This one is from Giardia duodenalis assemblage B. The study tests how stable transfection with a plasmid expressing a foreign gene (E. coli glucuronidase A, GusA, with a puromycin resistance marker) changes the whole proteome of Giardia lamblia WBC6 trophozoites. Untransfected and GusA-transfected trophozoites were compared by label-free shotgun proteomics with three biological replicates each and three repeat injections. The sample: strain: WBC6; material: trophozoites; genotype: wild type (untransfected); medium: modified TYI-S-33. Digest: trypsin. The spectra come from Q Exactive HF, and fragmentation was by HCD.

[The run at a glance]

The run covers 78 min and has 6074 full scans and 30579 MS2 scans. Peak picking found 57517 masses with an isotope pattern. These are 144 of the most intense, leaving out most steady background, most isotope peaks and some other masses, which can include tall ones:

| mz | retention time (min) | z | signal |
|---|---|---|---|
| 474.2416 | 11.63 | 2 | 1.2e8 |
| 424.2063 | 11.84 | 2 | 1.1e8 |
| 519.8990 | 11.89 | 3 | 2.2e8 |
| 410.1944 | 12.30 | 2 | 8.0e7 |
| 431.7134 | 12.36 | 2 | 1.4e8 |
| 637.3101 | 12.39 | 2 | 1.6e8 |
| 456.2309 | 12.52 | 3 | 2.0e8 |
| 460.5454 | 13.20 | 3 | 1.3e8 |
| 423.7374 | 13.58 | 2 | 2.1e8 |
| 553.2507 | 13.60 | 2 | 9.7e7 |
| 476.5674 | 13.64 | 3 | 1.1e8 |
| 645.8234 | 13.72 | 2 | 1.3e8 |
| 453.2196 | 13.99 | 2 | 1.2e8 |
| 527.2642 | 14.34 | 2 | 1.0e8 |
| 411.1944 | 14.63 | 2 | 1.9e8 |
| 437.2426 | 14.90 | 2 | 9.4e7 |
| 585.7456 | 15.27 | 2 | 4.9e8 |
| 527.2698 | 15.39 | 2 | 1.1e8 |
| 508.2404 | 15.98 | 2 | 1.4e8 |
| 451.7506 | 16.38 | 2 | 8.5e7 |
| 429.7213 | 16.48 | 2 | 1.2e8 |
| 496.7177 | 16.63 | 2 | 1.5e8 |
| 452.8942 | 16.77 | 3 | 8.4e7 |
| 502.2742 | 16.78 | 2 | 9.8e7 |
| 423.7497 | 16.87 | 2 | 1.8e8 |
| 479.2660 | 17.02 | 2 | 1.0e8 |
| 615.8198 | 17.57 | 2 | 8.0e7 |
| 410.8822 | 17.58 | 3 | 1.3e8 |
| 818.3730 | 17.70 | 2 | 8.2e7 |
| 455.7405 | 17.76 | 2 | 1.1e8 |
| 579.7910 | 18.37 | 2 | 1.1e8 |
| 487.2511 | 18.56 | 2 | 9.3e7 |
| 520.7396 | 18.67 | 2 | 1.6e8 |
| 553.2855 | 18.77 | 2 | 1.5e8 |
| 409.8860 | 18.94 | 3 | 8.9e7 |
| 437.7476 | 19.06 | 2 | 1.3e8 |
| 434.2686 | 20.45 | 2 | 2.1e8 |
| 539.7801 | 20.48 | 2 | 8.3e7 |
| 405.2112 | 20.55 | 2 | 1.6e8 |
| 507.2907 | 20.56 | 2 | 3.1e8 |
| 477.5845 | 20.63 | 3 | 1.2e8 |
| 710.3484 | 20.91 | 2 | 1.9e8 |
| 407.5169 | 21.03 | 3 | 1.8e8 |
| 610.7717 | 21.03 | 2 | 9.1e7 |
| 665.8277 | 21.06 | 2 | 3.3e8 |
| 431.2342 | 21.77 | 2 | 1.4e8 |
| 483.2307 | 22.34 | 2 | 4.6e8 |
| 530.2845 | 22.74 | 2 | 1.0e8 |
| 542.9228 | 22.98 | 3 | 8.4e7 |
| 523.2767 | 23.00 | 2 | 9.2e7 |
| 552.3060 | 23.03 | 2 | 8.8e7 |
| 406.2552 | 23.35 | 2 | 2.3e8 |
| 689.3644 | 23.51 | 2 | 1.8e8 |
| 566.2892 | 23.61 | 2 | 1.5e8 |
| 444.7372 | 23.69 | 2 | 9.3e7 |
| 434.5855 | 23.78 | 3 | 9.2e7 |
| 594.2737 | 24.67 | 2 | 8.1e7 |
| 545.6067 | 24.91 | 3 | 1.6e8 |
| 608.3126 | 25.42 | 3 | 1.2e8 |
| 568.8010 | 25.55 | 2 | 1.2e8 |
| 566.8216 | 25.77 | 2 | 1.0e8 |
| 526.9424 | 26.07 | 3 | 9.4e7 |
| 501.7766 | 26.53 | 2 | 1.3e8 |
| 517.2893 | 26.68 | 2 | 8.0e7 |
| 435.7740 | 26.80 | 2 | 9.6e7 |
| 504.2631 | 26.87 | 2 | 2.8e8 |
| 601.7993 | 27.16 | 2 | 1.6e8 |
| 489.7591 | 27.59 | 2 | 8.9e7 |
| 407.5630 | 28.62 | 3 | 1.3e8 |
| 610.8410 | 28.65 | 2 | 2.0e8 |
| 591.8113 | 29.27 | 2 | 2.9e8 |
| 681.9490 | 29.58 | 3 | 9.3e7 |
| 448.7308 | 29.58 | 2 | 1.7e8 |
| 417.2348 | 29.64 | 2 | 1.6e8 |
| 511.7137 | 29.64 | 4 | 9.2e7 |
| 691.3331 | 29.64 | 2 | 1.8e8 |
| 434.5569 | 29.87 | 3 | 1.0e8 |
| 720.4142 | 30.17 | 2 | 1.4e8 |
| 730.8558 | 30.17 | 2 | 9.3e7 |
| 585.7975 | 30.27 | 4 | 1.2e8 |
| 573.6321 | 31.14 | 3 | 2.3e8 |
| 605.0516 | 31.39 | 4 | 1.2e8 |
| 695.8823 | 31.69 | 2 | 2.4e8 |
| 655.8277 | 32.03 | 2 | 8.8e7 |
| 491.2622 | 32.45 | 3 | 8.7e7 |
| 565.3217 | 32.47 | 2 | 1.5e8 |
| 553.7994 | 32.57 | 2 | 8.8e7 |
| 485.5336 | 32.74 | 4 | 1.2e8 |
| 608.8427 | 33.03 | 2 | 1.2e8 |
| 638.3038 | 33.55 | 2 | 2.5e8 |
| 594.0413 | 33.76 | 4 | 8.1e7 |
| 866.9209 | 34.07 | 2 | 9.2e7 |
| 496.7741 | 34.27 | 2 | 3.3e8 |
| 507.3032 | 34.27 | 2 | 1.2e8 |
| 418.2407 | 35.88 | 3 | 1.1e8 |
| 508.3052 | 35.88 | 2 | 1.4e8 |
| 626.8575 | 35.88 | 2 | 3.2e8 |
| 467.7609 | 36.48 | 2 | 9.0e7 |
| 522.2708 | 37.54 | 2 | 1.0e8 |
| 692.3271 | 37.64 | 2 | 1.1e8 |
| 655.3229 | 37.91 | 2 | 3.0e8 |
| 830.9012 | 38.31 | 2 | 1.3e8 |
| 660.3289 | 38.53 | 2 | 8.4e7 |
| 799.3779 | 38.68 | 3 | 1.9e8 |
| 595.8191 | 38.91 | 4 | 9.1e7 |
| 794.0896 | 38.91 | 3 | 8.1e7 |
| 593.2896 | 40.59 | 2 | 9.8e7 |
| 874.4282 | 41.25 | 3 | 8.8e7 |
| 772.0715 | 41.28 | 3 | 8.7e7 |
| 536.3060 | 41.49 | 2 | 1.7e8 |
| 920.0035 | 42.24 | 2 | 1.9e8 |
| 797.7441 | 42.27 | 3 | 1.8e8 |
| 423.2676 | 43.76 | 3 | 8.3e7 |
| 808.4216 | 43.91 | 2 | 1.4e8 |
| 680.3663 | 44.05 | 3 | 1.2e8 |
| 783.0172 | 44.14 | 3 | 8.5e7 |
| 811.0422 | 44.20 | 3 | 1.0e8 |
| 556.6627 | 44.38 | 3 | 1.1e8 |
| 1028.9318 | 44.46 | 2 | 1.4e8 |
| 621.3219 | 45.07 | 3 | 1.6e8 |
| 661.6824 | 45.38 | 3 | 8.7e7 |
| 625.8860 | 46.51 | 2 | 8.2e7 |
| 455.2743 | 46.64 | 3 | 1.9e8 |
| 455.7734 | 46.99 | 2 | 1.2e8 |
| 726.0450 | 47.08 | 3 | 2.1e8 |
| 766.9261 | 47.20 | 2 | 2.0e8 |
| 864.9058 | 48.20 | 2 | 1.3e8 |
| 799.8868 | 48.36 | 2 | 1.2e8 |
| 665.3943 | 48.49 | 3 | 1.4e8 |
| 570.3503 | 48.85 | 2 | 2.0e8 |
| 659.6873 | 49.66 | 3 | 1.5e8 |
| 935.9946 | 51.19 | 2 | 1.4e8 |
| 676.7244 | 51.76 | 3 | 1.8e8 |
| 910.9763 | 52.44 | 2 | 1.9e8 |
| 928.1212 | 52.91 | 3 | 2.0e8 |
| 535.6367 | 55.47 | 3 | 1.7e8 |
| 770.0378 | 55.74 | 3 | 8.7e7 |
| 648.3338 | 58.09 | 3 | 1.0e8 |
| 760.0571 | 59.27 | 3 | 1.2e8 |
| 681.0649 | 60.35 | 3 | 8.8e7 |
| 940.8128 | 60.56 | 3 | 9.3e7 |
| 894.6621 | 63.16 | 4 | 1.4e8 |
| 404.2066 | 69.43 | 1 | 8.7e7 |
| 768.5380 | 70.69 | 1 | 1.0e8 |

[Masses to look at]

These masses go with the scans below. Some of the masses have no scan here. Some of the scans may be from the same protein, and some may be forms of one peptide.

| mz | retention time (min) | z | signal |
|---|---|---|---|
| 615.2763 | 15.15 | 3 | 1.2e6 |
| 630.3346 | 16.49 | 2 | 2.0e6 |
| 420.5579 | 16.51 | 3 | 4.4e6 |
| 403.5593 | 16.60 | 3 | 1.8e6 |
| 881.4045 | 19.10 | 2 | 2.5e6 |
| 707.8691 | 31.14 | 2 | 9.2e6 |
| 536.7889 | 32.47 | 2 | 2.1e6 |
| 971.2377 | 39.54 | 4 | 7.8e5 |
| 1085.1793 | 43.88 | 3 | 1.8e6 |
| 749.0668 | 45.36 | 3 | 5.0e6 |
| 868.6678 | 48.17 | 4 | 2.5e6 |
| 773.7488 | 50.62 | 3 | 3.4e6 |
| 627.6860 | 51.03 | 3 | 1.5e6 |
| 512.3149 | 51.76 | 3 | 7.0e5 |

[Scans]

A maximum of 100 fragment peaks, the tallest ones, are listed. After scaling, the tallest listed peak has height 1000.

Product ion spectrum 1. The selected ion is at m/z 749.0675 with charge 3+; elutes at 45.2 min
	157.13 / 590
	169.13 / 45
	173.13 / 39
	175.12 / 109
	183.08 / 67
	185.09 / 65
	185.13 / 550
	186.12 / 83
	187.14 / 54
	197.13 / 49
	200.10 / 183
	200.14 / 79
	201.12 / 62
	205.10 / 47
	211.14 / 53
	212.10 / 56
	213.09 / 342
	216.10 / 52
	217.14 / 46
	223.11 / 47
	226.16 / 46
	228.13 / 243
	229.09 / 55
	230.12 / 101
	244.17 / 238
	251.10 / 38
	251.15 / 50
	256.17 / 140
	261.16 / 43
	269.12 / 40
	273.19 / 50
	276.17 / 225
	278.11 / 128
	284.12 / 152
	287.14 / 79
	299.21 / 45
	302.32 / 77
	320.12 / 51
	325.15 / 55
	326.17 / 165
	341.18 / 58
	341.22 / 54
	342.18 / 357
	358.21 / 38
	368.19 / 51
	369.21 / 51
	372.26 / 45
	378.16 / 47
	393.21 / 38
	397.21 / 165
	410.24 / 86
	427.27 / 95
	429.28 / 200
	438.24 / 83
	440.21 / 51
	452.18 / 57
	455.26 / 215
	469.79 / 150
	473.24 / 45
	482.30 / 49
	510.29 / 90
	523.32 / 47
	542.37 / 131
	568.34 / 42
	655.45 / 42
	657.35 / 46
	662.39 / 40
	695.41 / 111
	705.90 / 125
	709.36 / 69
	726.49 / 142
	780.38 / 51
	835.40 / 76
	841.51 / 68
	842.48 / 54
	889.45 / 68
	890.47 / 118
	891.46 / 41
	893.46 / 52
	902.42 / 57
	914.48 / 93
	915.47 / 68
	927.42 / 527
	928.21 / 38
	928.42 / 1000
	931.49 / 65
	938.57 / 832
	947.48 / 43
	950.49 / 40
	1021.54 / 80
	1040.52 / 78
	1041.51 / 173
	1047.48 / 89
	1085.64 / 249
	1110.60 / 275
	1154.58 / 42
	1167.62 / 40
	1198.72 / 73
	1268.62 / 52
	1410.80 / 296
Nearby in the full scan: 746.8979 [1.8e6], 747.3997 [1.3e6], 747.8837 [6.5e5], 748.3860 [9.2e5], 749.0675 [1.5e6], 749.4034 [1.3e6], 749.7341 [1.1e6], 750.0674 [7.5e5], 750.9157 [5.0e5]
Best match: ALAQSSYNPDLFPDALIGKPK [99%]
What each peak is:
y2 244.17
y3 372.26
y4 429.28
y5 542.37
y6 655.45
y7 726.49
y8 841.51
y9 938.57
y9++ 469.79
y10 1085.64
y11 1198.72
y13 1410.80
y13++ 705.90
y17++ 931.49
b2 185.13
b3 256.17
b8 835.40
b10 1047.48
y2-H2O 226.16
a2 157.13
int AQS-H2O 269.12
int PDA 284.12
int AQS 287.14
int IGK 299.21
int PDL 326.17
int LFP 358.21
int PDAL 397.21
int NPDL 440.21
int SSYN 452.18
int PDLF 473.24
int PDALI 510.29

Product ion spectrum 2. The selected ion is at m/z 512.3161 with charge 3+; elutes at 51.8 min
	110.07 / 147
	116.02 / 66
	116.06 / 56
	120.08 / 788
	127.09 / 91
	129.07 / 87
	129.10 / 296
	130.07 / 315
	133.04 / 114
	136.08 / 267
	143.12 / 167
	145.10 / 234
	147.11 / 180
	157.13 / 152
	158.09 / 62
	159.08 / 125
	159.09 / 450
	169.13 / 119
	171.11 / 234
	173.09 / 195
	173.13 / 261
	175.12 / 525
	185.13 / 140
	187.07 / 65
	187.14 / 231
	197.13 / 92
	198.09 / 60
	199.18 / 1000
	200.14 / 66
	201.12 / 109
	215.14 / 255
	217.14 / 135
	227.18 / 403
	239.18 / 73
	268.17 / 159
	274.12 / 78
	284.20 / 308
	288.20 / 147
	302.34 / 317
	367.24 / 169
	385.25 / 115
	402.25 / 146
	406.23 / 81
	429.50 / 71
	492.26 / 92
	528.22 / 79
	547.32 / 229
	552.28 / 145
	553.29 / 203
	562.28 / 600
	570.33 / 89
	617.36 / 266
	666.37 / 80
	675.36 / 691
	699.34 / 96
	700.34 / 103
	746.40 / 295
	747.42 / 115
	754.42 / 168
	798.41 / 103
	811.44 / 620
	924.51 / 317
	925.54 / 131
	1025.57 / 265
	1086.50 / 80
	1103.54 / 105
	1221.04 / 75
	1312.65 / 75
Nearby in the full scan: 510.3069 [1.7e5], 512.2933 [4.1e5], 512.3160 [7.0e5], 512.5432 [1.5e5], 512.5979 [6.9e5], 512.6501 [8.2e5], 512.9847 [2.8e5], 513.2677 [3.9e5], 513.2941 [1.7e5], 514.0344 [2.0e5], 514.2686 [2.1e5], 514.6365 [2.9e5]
Best match: LLGLLTLGHEVLTR [99%]
What each peak is:
y1 175.12
y5 617.36
y6 754.42
y7 811.44
y7++ 406.23
y8 924.51
y9 1025.57
b2 227.18
b3 284.20
y1-NH3 158.09
a2 199.18
int GLLT 385.25
imm(H) 110.07

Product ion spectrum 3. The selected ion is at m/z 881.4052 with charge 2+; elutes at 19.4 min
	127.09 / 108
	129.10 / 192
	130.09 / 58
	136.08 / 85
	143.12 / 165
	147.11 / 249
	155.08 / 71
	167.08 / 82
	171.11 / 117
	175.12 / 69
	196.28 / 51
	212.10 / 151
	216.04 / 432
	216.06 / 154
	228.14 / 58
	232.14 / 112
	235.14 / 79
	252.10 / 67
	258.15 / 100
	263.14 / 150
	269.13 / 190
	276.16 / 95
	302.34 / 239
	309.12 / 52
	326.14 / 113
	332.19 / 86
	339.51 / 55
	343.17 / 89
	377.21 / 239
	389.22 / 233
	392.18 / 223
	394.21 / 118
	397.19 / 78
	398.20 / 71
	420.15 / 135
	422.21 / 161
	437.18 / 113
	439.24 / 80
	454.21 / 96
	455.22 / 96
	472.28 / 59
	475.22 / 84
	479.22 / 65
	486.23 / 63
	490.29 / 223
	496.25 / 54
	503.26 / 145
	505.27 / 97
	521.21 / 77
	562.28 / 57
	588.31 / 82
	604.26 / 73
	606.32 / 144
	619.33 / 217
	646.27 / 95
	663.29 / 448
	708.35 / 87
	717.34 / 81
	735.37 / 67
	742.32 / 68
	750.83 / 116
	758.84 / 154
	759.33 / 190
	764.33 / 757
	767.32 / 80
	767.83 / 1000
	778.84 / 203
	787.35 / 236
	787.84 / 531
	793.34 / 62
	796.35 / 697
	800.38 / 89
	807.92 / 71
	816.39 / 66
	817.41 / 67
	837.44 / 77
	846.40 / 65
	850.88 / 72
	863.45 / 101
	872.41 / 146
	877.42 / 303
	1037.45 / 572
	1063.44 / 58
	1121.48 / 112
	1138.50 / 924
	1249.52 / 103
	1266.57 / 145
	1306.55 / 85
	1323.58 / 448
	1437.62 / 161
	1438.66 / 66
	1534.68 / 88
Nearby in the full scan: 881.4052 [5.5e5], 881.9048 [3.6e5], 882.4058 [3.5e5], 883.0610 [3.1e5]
Best match: AVGPNGQTC(cam)LTC(cam)NGGQK [99%]
What each peak is:
y1 147.11
y3 332.19
y4 389.22
y5 503.26
y6 663.29
y7 764.33
y8 877.42
y9 1037.45
y10 1138.50
y11 1266.57
y12 1323.58
y13 1437.62
y14 1534.68
y14++ 767.83
y15++ 796.35
b2 171.11
b3 228.14
b5 439.24
b6 496.25
y1-H2O 129.10
y1-NH3 130.09
y2-NH3 258.15
y5-NH3 486.23
y6-NH3 646.27
y10-NH3 1121.48
y11-NH3 1249.52
y12-NH3 1306.55
y14-H2O++ 758.84
y14-NH3++ 759.33
y15-H2O++ 787.35
y15-NH3++ 787.84
b5-NH3 422.21
b6-NH3 479.22
a2 143.12
precursor-H2O++ 872.41
int GP-CO 127.09
int GP 155.08
int PN 212.10
int GPN 269.13
int GPNG 326.14

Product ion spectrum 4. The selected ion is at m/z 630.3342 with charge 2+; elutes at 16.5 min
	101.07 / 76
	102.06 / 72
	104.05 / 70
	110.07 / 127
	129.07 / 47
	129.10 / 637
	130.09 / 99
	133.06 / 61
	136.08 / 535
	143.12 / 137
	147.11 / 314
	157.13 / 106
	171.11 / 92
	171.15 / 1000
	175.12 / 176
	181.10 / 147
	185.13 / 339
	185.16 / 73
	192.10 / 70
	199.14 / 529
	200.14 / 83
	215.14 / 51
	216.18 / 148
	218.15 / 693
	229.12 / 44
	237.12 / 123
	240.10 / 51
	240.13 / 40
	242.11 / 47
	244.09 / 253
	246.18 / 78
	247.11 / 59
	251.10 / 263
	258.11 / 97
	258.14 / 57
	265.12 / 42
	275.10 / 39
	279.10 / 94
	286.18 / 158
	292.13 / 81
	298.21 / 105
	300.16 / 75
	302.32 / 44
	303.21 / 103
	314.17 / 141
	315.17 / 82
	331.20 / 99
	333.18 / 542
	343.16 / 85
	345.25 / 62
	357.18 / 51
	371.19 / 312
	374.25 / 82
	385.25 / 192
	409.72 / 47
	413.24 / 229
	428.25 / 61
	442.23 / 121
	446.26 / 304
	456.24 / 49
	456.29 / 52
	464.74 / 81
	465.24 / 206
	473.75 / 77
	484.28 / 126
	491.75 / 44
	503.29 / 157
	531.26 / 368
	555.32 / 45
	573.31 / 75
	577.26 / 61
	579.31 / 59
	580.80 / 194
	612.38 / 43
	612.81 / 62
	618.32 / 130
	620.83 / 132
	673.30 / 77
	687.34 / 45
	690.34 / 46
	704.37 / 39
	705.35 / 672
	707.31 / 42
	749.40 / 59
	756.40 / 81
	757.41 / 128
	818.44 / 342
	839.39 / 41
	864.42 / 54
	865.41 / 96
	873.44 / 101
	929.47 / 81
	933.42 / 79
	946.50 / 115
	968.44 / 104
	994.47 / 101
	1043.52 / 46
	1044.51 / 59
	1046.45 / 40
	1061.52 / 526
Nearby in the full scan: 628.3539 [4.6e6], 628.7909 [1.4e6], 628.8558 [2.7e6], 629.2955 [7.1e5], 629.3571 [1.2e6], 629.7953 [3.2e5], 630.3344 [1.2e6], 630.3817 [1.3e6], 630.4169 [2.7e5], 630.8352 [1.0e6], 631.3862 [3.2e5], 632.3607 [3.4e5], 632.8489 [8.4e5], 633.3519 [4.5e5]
Best match: VVDQLSDEARK [99%]
What each peak is:
y1 147.11
y2 303.21
y3 374.25
y4 503.29
y5 618.32
y6 705.35
y7 818.44
y7++ 409.72
y8 946.50
y8++ 473.75
y9 1061.52
y9++ 531.26
y10++ 580.80
b2 199.14
b3 314.17
b4 442.23
b5 555.32
y1-H2O 129.10
y1-NH3 130.09
y6-H2O 687.34
y8-NH3 929.47
y8-H2O++ 464.74
y8-NH3++ 465.24
y9-H2O 1043.52
a2 171.15
a3 286.18
int DQL 357.18
imm(Q) 101.07
imm(E) 102.06

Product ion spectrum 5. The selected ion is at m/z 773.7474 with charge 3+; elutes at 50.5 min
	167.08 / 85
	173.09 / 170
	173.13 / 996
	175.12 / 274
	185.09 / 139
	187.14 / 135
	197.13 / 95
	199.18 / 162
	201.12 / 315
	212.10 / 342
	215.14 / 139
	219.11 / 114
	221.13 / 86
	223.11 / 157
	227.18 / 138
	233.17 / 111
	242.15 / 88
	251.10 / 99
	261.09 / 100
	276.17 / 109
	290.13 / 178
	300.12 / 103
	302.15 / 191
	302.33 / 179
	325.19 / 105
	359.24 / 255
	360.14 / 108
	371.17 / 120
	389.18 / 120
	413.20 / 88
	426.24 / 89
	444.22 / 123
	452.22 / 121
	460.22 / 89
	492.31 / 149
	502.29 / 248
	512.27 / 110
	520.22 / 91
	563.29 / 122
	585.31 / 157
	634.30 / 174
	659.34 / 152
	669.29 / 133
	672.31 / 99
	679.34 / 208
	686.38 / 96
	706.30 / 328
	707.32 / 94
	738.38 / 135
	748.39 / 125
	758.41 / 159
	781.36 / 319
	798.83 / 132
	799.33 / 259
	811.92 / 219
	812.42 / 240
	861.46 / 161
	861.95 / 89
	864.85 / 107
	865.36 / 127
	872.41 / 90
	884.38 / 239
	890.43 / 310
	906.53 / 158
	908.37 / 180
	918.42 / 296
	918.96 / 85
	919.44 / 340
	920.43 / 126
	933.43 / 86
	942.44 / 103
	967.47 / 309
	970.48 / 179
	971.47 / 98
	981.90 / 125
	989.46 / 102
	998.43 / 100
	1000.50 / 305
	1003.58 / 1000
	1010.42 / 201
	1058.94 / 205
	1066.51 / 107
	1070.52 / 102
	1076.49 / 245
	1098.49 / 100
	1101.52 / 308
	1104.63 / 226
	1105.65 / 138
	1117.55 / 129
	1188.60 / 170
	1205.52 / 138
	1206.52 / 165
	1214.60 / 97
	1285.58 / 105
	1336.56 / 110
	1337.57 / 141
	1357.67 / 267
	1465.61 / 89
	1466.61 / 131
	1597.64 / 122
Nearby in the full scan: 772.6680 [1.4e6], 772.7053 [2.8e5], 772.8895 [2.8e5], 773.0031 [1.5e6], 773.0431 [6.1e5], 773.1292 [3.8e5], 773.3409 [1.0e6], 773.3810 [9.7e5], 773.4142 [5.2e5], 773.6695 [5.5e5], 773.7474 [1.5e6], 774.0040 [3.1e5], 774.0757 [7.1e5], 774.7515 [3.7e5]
Best match: FKELGDEAPNITPSDLVFVVK at M+1 [90%]
What each peak is:
y3++ 173.13
y4 492.31
y8 906.53
y9 1003.58
y9++ 502.29
y10 1104.63
b2 276.17
b8 890.43
b10 1101.52
b11 1214.60
b8-H2O 872.41
int PSD 300.12
int PNI 325.19
int PSDL 413.20
int PNIT 426.24
int PSDLV 512.27
int PSDLVF 659.34

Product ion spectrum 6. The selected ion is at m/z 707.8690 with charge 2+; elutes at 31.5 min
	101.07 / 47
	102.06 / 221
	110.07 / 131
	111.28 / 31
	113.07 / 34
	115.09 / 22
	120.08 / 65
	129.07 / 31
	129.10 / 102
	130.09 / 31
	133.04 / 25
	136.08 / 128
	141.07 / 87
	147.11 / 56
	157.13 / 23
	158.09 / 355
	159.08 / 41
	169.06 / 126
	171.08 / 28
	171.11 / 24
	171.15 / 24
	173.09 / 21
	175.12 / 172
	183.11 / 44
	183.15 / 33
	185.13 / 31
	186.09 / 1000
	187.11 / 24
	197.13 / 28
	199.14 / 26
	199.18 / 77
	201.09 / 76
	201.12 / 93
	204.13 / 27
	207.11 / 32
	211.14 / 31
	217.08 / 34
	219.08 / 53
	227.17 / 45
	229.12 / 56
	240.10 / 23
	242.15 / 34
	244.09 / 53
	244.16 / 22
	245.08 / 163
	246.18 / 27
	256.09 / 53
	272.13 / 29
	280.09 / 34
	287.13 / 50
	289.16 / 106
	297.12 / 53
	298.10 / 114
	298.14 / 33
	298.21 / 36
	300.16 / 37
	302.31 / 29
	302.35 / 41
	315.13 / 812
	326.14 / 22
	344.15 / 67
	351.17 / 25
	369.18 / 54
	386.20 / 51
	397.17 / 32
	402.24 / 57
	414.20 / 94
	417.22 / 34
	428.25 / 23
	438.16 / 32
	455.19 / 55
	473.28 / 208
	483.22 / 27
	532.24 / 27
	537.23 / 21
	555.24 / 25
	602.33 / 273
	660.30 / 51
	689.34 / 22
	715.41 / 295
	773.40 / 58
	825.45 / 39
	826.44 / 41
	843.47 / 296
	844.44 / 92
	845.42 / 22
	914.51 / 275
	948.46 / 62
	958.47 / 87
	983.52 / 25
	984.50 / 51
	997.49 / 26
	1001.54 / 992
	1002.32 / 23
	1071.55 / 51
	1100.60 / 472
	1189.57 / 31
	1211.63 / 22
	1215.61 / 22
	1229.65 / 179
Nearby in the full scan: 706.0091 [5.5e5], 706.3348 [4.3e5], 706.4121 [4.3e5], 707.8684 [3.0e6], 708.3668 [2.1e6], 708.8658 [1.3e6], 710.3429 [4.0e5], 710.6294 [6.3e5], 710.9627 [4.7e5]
Best match: NAEVSAQIEALNR [99%]
What each peak is:
y1 175.12
y2 289.16
y3 402.24
y4 473.28
y5 602.33
y6 715.41
y7 843.47
y8 914.51
y9 1001.54
y10 1100.60
y11 1229.65
b2 186.09
b3 315.13
b4 414.20
y2-NH3 272.13
y7-H2O 825.45
y7-NH3 826.44
y9-H2O 983.52
y9-NH3 984.50
y11-H2O 1211.63
b2-NH3 169.06
b3-H2O 297.12
b3-NH3 298.10
b4-NH3 397.17
b5-H2O 483.22
b6-NH3 555.24
a2 158.09
a3 287.13
a4 386.20
int SA-H2O 141.07
int AL-CO 157.13
int SA 159.08
int AE-CO 173.09
int AL 185.13
int VS 187.11
int AE 201.09
int EV-CO 201.12
int EV 229.12
int QI 242.15
int AEV 300.16
imm(Q) 101.07
imm(E) 102.06

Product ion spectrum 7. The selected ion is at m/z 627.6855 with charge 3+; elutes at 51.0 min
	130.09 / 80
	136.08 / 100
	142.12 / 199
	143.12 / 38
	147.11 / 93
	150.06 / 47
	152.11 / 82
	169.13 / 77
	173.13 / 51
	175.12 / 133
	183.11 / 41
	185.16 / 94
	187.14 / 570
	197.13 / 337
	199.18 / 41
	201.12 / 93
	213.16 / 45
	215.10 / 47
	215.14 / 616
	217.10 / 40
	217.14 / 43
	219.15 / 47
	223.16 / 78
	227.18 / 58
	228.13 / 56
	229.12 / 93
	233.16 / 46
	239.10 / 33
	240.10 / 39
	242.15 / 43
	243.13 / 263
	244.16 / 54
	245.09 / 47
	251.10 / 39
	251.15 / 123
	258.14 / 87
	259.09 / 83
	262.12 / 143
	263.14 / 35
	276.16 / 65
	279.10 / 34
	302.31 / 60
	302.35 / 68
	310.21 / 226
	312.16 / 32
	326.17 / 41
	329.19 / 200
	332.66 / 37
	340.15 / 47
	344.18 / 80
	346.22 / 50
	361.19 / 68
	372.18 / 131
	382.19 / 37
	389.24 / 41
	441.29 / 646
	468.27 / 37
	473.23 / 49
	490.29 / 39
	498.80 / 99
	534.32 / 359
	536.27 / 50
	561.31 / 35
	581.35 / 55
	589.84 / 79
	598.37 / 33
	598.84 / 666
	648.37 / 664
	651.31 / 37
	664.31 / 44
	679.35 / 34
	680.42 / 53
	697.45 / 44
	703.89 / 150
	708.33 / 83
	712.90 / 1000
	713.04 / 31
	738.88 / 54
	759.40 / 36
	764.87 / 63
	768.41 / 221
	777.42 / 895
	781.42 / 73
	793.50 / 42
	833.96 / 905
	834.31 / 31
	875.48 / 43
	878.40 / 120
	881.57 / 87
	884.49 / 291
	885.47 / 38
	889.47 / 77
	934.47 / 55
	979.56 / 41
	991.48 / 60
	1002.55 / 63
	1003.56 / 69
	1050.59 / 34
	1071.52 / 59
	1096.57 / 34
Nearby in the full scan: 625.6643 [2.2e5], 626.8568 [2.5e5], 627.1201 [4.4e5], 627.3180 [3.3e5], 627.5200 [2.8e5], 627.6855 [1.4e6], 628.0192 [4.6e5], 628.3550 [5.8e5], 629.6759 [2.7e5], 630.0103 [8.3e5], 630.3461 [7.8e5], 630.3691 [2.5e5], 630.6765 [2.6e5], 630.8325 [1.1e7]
Best match: LTLEEVEADALVLRPGR [99%]
What each peak is:
y1 175.12
y3 329.19
y5 598.37
y6 697.45
y8 881.57
y8++ 441.29
y9++ 498.80
y10++ 534.32
y11++ 598.84
y12++ 648.37
y13++ 712.90
y14++ 777.42
y15++ 833.96
y16++ 884.49
b2 215.14
b10 1071.52
y4-NH3 468.27
y5-NH3 581.35
y6-NH3 680.42
y9-NH3 979.56
y9-NH3++ 490.29
y11-H2O++ 589.84
y13-H2O++ 703.89
y16-H2O++ 875.48
b2-H2O 197.13
b3-H2O 310.21
b14-NH3++ 768.41
a2 187.14
int LV-CO 185.16
int EV-CO 201.12
int LV 213.16
int EV 229.12
int LE 243.13
int EE 259.09
int TLE-H2O 326.17
int TLE 344.18
int LEE 372.18
int TLEE 473.23

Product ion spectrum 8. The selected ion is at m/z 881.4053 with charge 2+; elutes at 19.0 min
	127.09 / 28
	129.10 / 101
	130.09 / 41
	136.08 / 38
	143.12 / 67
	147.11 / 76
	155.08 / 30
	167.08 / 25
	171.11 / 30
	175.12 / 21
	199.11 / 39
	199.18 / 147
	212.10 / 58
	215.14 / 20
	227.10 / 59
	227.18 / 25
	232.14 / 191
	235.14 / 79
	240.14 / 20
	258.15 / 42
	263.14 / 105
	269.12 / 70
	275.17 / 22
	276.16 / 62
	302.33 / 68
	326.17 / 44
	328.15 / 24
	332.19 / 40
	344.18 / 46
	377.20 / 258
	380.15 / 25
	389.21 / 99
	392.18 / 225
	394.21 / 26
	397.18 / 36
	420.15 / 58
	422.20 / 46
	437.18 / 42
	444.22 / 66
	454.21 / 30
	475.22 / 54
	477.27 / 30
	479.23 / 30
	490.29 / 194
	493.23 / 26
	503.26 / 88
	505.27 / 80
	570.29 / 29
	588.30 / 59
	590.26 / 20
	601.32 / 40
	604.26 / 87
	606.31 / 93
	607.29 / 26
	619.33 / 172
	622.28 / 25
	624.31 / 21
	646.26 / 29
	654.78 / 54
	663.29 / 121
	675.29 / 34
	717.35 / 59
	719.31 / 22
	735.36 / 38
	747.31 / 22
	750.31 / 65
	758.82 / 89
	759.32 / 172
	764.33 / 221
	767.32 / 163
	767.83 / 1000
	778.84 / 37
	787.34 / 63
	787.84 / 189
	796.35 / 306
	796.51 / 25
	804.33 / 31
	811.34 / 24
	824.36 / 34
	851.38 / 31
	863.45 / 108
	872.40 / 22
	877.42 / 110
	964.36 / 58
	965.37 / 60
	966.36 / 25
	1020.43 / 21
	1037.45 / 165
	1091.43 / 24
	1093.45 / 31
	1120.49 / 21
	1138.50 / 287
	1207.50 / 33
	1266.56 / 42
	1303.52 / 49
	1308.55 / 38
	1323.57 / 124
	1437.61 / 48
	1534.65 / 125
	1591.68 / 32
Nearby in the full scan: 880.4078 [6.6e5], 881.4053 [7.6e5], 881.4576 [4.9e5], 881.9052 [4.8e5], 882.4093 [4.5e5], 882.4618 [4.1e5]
The same precursor as scan 3 and at about the same time. Recurring here: that scan's y9, y10, y11, y12, y13, y14, y14++ and y15++.
Best match: AVGPNGQTC(cam)LTC(cam)NGGQK [99%]
What each peak is:
y1 147.11
y2 275.17
y3 332.19
y4 389.21
y5 503.26
y6 663.29
y7 764.33
y8 877.42
y9 1037.45
y10 1138.50
y11 1266.56
y12 1323.57
y13 1437.61
y13++ 719.31
y14 1534.65
y14++ 767.83
y15 1591.68
y15++ 796.35
b2 171.11
b7 624.31
y1-H2O 129.10
y1-NH3 130.09
y2-NH3 258.15
y6-NH3 646.26
y7-NH3 747.31
y9-NH3 1020.43
y10-H2O 1120.49
y14-H2O++ 758.82
y14-NH3++ 759.32
y15-H2O++ 787.34
y15-NH3++ 787.84
b5-NH3 422.20
b6-NH3 479.23
b7-NH3 607.29
a2 143.12
precursor-H2O++ 872.40
int GP-CO 127.09
int GP 155.08
int PN 212.10
int LT 215.14
int GPN 269.12
int PNGQ 397.18

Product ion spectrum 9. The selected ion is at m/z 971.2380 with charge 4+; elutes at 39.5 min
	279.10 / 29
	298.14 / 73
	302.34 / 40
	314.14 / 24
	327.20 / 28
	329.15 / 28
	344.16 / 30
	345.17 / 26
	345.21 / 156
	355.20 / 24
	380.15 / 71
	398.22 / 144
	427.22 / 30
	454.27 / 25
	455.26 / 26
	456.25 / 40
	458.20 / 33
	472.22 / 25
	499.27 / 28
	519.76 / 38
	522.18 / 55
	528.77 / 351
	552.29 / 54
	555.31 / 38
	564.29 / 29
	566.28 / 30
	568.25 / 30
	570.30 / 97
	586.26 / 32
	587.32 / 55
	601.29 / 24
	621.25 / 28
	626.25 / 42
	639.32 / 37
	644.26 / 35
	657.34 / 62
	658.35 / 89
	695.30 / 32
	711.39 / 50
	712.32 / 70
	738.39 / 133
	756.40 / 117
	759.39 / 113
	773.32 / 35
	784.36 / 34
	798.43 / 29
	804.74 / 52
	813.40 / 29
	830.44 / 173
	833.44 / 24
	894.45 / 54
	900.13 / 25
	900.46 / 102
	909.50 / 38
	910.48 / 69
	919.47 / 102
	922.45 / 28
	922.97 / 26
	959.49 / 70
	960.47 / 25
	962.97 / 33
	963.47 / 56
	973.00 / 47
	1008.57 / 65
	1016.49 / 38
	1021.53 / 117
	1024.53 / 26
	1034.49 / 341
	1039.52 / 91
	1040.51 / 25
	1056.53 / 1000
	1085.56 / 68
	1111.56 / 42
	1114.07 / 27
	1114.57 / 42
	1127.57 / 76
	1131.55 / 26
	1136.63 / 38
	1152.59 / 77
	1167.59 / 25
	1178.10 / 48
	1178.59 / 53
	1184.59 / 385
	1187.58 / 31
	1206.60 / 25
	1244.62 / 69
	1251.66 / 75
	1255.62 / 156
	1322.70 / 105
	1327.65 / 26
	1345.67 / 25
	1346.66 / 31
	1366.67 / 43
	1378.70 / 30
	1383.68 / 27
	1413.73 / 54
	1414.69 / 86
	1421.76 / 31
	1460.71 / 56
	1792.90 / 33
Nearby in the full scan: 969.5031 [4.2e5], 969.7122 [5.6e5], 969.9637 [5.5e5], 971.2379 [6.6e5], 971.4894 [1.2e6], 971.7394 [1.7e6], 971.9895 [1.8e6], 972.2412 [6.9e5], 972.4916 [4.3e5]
Best match: LHFTASVYDPLTDKPTGVVQGQGSQAGAPEATANQPTK [99%]
What each peak is:
y3 345.21
y5 587.32
y6 658.35
y7 759.39
y8 830.44
y9 959.49
y10 1056.53
y10++ 528.77
y11 1127.57
y11++ 564.29
y12 1184.59
y13 1255.62
y14 1383.68
b3 398.22
b4 499.27
b5 570.30
b6 657.34
b7 756.40
b8 919.47
b9 1034.49
b10 1131.55
b10++ 566.28
b11 1244.62
b12 1345.67
b13 1460.71
b19++ 1021.53
b20++ 1085.56
b21++ 1114.07
b22++ 1178.10
b23++ 1206.60
b23+++ 804.74
b26+++ 900.13
b28++ 1413.73
y3-H2O 327.20
y4-H2O 455.26
y4-NH3 456.25
y8-NH3 813.40
y10-NH3 1039.52
y10-H2O++ 519.76
y14-NH3 1366.67
b5-H2O 552.29
b6-H2O 639.32
b7-H2O 738.39
b9-H2O 1016.49
b12-H2O 1327.65
b18-NH3++ 963.47
int YD 279.10
int APE 298.14
int GSQA 344.16
int PTGV 355.20
int DPLT 427.22
int PTGVV 454.27
int PLTDK 555.31
b21++ 13C 1114.57

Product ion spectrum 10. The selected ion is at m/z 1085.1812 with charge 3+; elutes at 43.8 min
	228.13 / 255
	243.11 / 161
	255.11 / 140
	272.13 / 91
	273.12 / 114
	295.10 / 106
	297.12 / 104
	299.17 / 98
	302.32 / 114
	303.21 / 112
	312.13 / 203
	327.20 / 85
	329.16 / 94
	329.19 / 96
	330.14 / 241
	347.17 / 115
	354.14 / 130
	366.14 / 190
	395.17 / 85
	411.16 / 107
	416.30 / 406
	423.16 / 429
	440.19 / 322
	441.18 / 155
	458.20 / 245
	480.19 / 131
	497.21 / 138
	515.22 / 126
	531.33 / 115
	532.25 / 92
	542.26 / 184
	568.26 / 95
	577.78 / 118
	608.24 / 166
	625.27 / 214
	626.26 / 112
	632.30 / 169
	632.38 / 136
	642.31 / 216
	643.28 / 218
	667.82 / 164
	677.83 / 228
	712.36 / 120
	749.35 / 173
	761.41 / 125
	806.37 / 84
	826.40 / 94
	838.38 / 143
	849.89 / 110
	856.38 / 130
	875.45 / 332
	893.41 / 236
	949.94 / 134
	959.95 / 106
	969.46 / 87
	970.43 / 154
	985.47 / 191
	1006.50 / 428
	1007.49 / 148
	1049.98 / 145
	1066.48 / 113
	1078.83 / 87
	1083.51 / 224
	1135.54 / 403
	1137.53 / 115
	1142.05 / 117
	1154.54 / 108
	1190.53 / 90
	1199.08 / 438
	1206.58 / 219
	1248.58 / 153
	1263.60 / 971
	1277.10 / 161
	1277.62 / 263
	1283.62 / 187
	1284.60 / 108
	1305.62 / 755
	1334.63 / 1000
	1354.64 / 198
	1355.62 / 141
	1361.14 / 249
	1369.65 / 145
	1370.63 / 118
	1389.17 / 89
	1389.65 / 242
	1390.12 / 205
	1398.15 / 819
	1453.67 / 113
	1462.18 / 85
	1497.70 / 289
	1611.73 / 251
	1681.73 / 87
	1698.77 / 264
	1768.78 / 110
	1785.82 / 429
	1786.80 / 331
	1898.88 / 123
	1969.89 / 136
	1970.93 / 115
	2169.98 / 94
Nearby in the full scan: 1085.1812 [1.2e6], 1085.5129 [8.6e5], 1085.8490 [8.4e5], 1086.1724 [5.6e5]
Best match: GGAGSQGQGGVNIAEALSSNYAGAEMNETDLKR at M+1 [99%]
What each peak is:
y2 303.21
y3 416.30
y4 531.33
y5 632.38
y6 761.41
y7 875.45
y8 1006.50
y9 1135.54
y10 1206.58
y11 1263.60
y11++ 632.30
y12 1334.63
y12++ 667.82
y13 1497.70
y13++ 749.35
y14 1611.73
y14++ 806.37
y15 1698.77
y15++ 849.89
y16 1785.82
y16++ 893.41
y17 1898.88
y17++ 949.94
y18++ 985.47
y19++ 1049.98
y20 2169.98
y21++ 1142.05
y22++ 1199.08
y23++ 1248.58
y24++ 1277.10
y25++ 1305.62
y26++ 1369.65
y27++ 1398.15
y28++ 1462.18
b4 243.11
b5 330.14
b6 458.20
b7 515.22
b8 643.28
b11 856.38
b12 970.43
b13 1083.51
b14 1154.54
b15 1283.62
b16 1354.64
y15-NH3 1681.73
y16-NH3 1768.78
y26-NH3++ 1361.14
y27-H2O++ 1389.17
y27-NH3++ 1389.65
y28-NH3++ 1453.67
b5-H2O 312.13
b6-H2O 440.19
b6-NH3 441.18
b7-H2O 497.21
b8-H2O 625.27
b8-NH3 626.26
b11-H2O 838.38
b13-NH3 1066.48
b14-NH3 1137.53
precursor-H2O+++ 1078.83
int NI 228.13
int GSQ-H2O 255.11
int AEA 272.13
int GSQ 273.12
int NIA 299.17
int VNI 327.20

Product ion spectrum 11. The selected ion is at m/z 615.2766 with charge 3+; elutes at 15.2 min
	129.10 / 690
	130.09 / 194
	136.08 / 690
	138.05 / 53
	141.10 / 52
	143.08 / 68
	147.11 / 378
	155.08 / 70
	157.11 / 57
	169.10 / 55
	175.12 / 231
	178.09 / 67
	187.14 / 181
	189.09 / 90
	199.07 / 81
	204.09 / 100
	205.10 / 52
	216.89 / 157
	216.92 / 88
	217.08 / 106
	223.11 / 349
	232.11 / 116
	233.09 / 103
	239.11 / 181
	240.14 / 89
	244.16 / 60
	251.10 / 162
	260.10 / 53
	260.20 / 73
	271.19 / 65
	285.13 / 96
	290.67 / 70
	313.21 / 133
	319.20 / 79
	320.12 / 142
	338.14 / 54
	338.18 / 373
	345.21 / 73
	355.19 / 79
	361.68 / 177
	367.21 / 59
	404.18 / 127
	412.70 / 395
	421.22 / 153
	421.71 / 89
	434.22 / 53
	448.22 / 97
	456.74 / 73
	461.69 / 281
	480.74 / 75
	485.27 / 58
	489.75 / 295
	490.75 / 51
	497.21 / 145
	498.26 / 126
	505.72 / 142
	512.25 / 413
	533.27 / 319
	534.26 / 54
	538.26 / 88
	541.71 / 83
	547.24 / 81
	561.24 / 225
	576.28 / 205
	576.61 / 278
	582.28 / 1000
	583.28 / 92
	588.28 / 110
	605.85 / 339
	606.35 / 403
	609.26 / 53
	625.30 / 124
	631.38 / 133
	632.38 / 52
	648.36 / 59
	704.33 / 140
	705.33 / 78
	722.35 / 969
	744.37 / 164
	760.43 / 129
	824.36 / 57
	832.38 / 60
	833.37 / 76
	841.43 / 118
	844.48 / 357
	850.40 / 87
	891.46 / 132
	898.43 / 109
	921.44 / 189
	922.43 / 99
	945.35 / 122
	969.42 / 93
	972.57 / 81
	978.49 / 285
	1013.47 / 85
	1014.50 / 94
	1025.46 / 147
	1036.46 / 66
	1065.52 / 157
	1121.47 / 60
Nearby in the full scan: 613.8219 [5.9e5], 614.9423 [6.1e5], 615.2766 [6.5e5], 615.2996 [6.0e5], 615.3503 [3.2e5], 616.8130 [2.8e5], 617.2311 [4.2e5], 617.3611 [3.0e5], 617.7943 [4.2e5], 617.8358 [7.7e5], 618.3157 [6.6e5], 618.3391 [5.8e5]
Best match: none found
A peptide near this m/z would explain some peaks: YSSMEKENLK, 2+, precursor 614.80. Ions: y1 147.11, b2 251.10, y2 260.20, y5 631.38, y6 760.43, y7 891.46, y8 978.49, y9 1065.52

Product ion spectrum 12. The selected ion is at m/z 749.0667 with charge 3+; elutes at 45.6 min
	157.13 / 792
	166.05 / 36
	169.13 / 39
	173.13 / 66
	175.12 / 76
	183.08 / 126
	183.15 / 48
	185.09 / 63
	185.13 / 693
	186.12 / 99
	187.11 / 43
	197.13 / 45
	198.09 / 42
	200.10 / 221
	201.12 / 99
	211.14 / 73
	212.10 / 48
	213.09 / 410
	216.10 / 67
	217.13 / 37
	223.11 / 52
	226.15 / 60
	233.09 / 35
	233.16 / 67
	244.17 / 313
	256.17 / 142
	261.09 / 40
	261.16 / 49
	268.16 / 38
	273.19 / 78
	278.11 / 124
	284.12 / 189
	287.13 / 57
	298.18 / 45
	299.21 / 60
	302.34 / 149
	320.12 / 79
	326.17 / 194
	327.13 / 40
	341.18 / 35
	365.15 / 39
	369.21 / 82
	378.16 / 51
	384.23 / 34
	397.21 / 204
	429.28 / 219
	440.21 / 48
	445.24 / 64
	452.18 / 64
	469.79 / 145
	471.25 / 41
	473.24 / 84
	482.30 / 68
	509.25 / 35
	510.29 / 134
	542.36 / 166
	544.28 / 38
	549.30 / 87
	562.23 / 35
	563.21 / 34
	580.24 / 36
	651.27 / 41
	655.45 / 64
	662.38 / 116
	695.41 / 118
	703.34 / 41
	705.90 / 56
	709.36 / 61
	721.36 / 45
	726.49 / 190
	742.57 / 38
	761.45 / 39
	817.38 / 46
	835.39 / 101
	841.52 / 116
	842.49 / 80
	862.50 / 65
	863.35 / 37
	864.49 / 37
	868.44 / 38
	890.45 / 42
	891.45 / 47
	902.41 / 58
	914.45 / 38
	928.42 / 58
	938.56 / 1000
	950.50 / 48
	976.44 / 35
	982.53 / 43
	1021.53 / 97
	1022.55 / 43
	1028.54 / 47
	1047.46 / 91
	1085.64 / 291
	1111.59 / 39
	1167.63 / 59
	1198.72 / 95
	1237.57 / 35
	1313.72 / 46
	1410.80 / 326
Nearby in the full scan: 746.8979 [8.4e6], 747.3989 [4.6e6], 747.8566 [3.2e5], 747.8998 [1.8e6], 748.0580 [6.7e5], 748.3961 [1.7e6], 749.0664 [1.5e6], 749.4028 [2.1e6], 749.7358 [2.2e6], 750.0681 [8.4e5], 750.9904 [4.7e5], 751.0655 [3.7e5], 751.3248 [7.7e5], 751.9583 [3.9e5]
The same precursor as scan 1 and at about the same time. Recurring here: scan 1's y7, y8, y9, y9++, y10, y11, y13 and y13++.
Best match: ALAQSSYNPDLFPDALIGKPK [99%]
What each peak is:
y2 244.17
y4 429.28
y5 542.36
y6 655.45
y7 726.49
y8 841.52
y9 938.56
y9++ 469.79
y10 1085.64
y11 1198.72
y13 1410.80
y13++ 705.90
b2 185.13
b3 256.17
b4 384.23
b5 471.25
b8 835.39
y2-H2O 226.15
b7-H2O 703.34
b8-H2O 817.38
a2 157.13
int PD-CO 185.09
int GK 186.12
int QS-H2O 198.09
int AQ 200.10
int NP 212.10
int PD 213.09
int QS 216.10
int LF-CO 233.16
int LF 261.16
int YN 278.11
int PDA 284.12
int AQS 287.13
int IGK 299.21
int PDL 326.17
int NPD 327.13
int SYN 365.15
int PDAL 397.21
int NPDL 440.21
int SSYN 452.18
int PDLF 473.24
int PDALI 510.29

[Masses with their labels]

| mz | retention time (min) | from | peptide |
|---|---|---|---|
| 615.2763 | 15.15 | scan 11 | unlabelled |
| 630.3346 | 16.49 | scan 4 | VVDQLSDEARK |
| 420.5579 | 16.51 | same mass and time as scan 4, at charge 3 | VVDQLSDEARK |
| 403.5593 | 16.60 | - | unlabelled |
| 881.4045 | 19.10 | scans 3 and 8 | AVGPNGQTC(cam)LTC(cam)NGGQK |
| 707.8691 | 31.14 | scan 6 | NAEVSAQIEALNR |
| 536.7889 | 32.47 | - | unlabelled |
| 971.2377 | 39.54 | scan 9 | LHFTASVYDPLTDKPTGVVQGQGSQAGAPEATANQPTK |
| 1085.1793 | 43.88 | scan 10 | GGAGSQGQGGVNIAEALSSNYAGAEMNETDLKR at M+1 |
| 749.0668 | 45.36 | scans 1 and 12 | ALAQSSYNPDLFPDALIGKPK |
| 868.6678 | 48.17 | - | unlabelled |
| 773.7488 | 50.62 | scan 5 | FKELGDEAPNITPSDLVFVVK at M+1 |
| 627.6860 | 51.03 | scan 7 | LTLEEVEADALVLRPGR |
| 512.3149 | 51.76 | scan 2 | LLGLLTLGHEVLTR |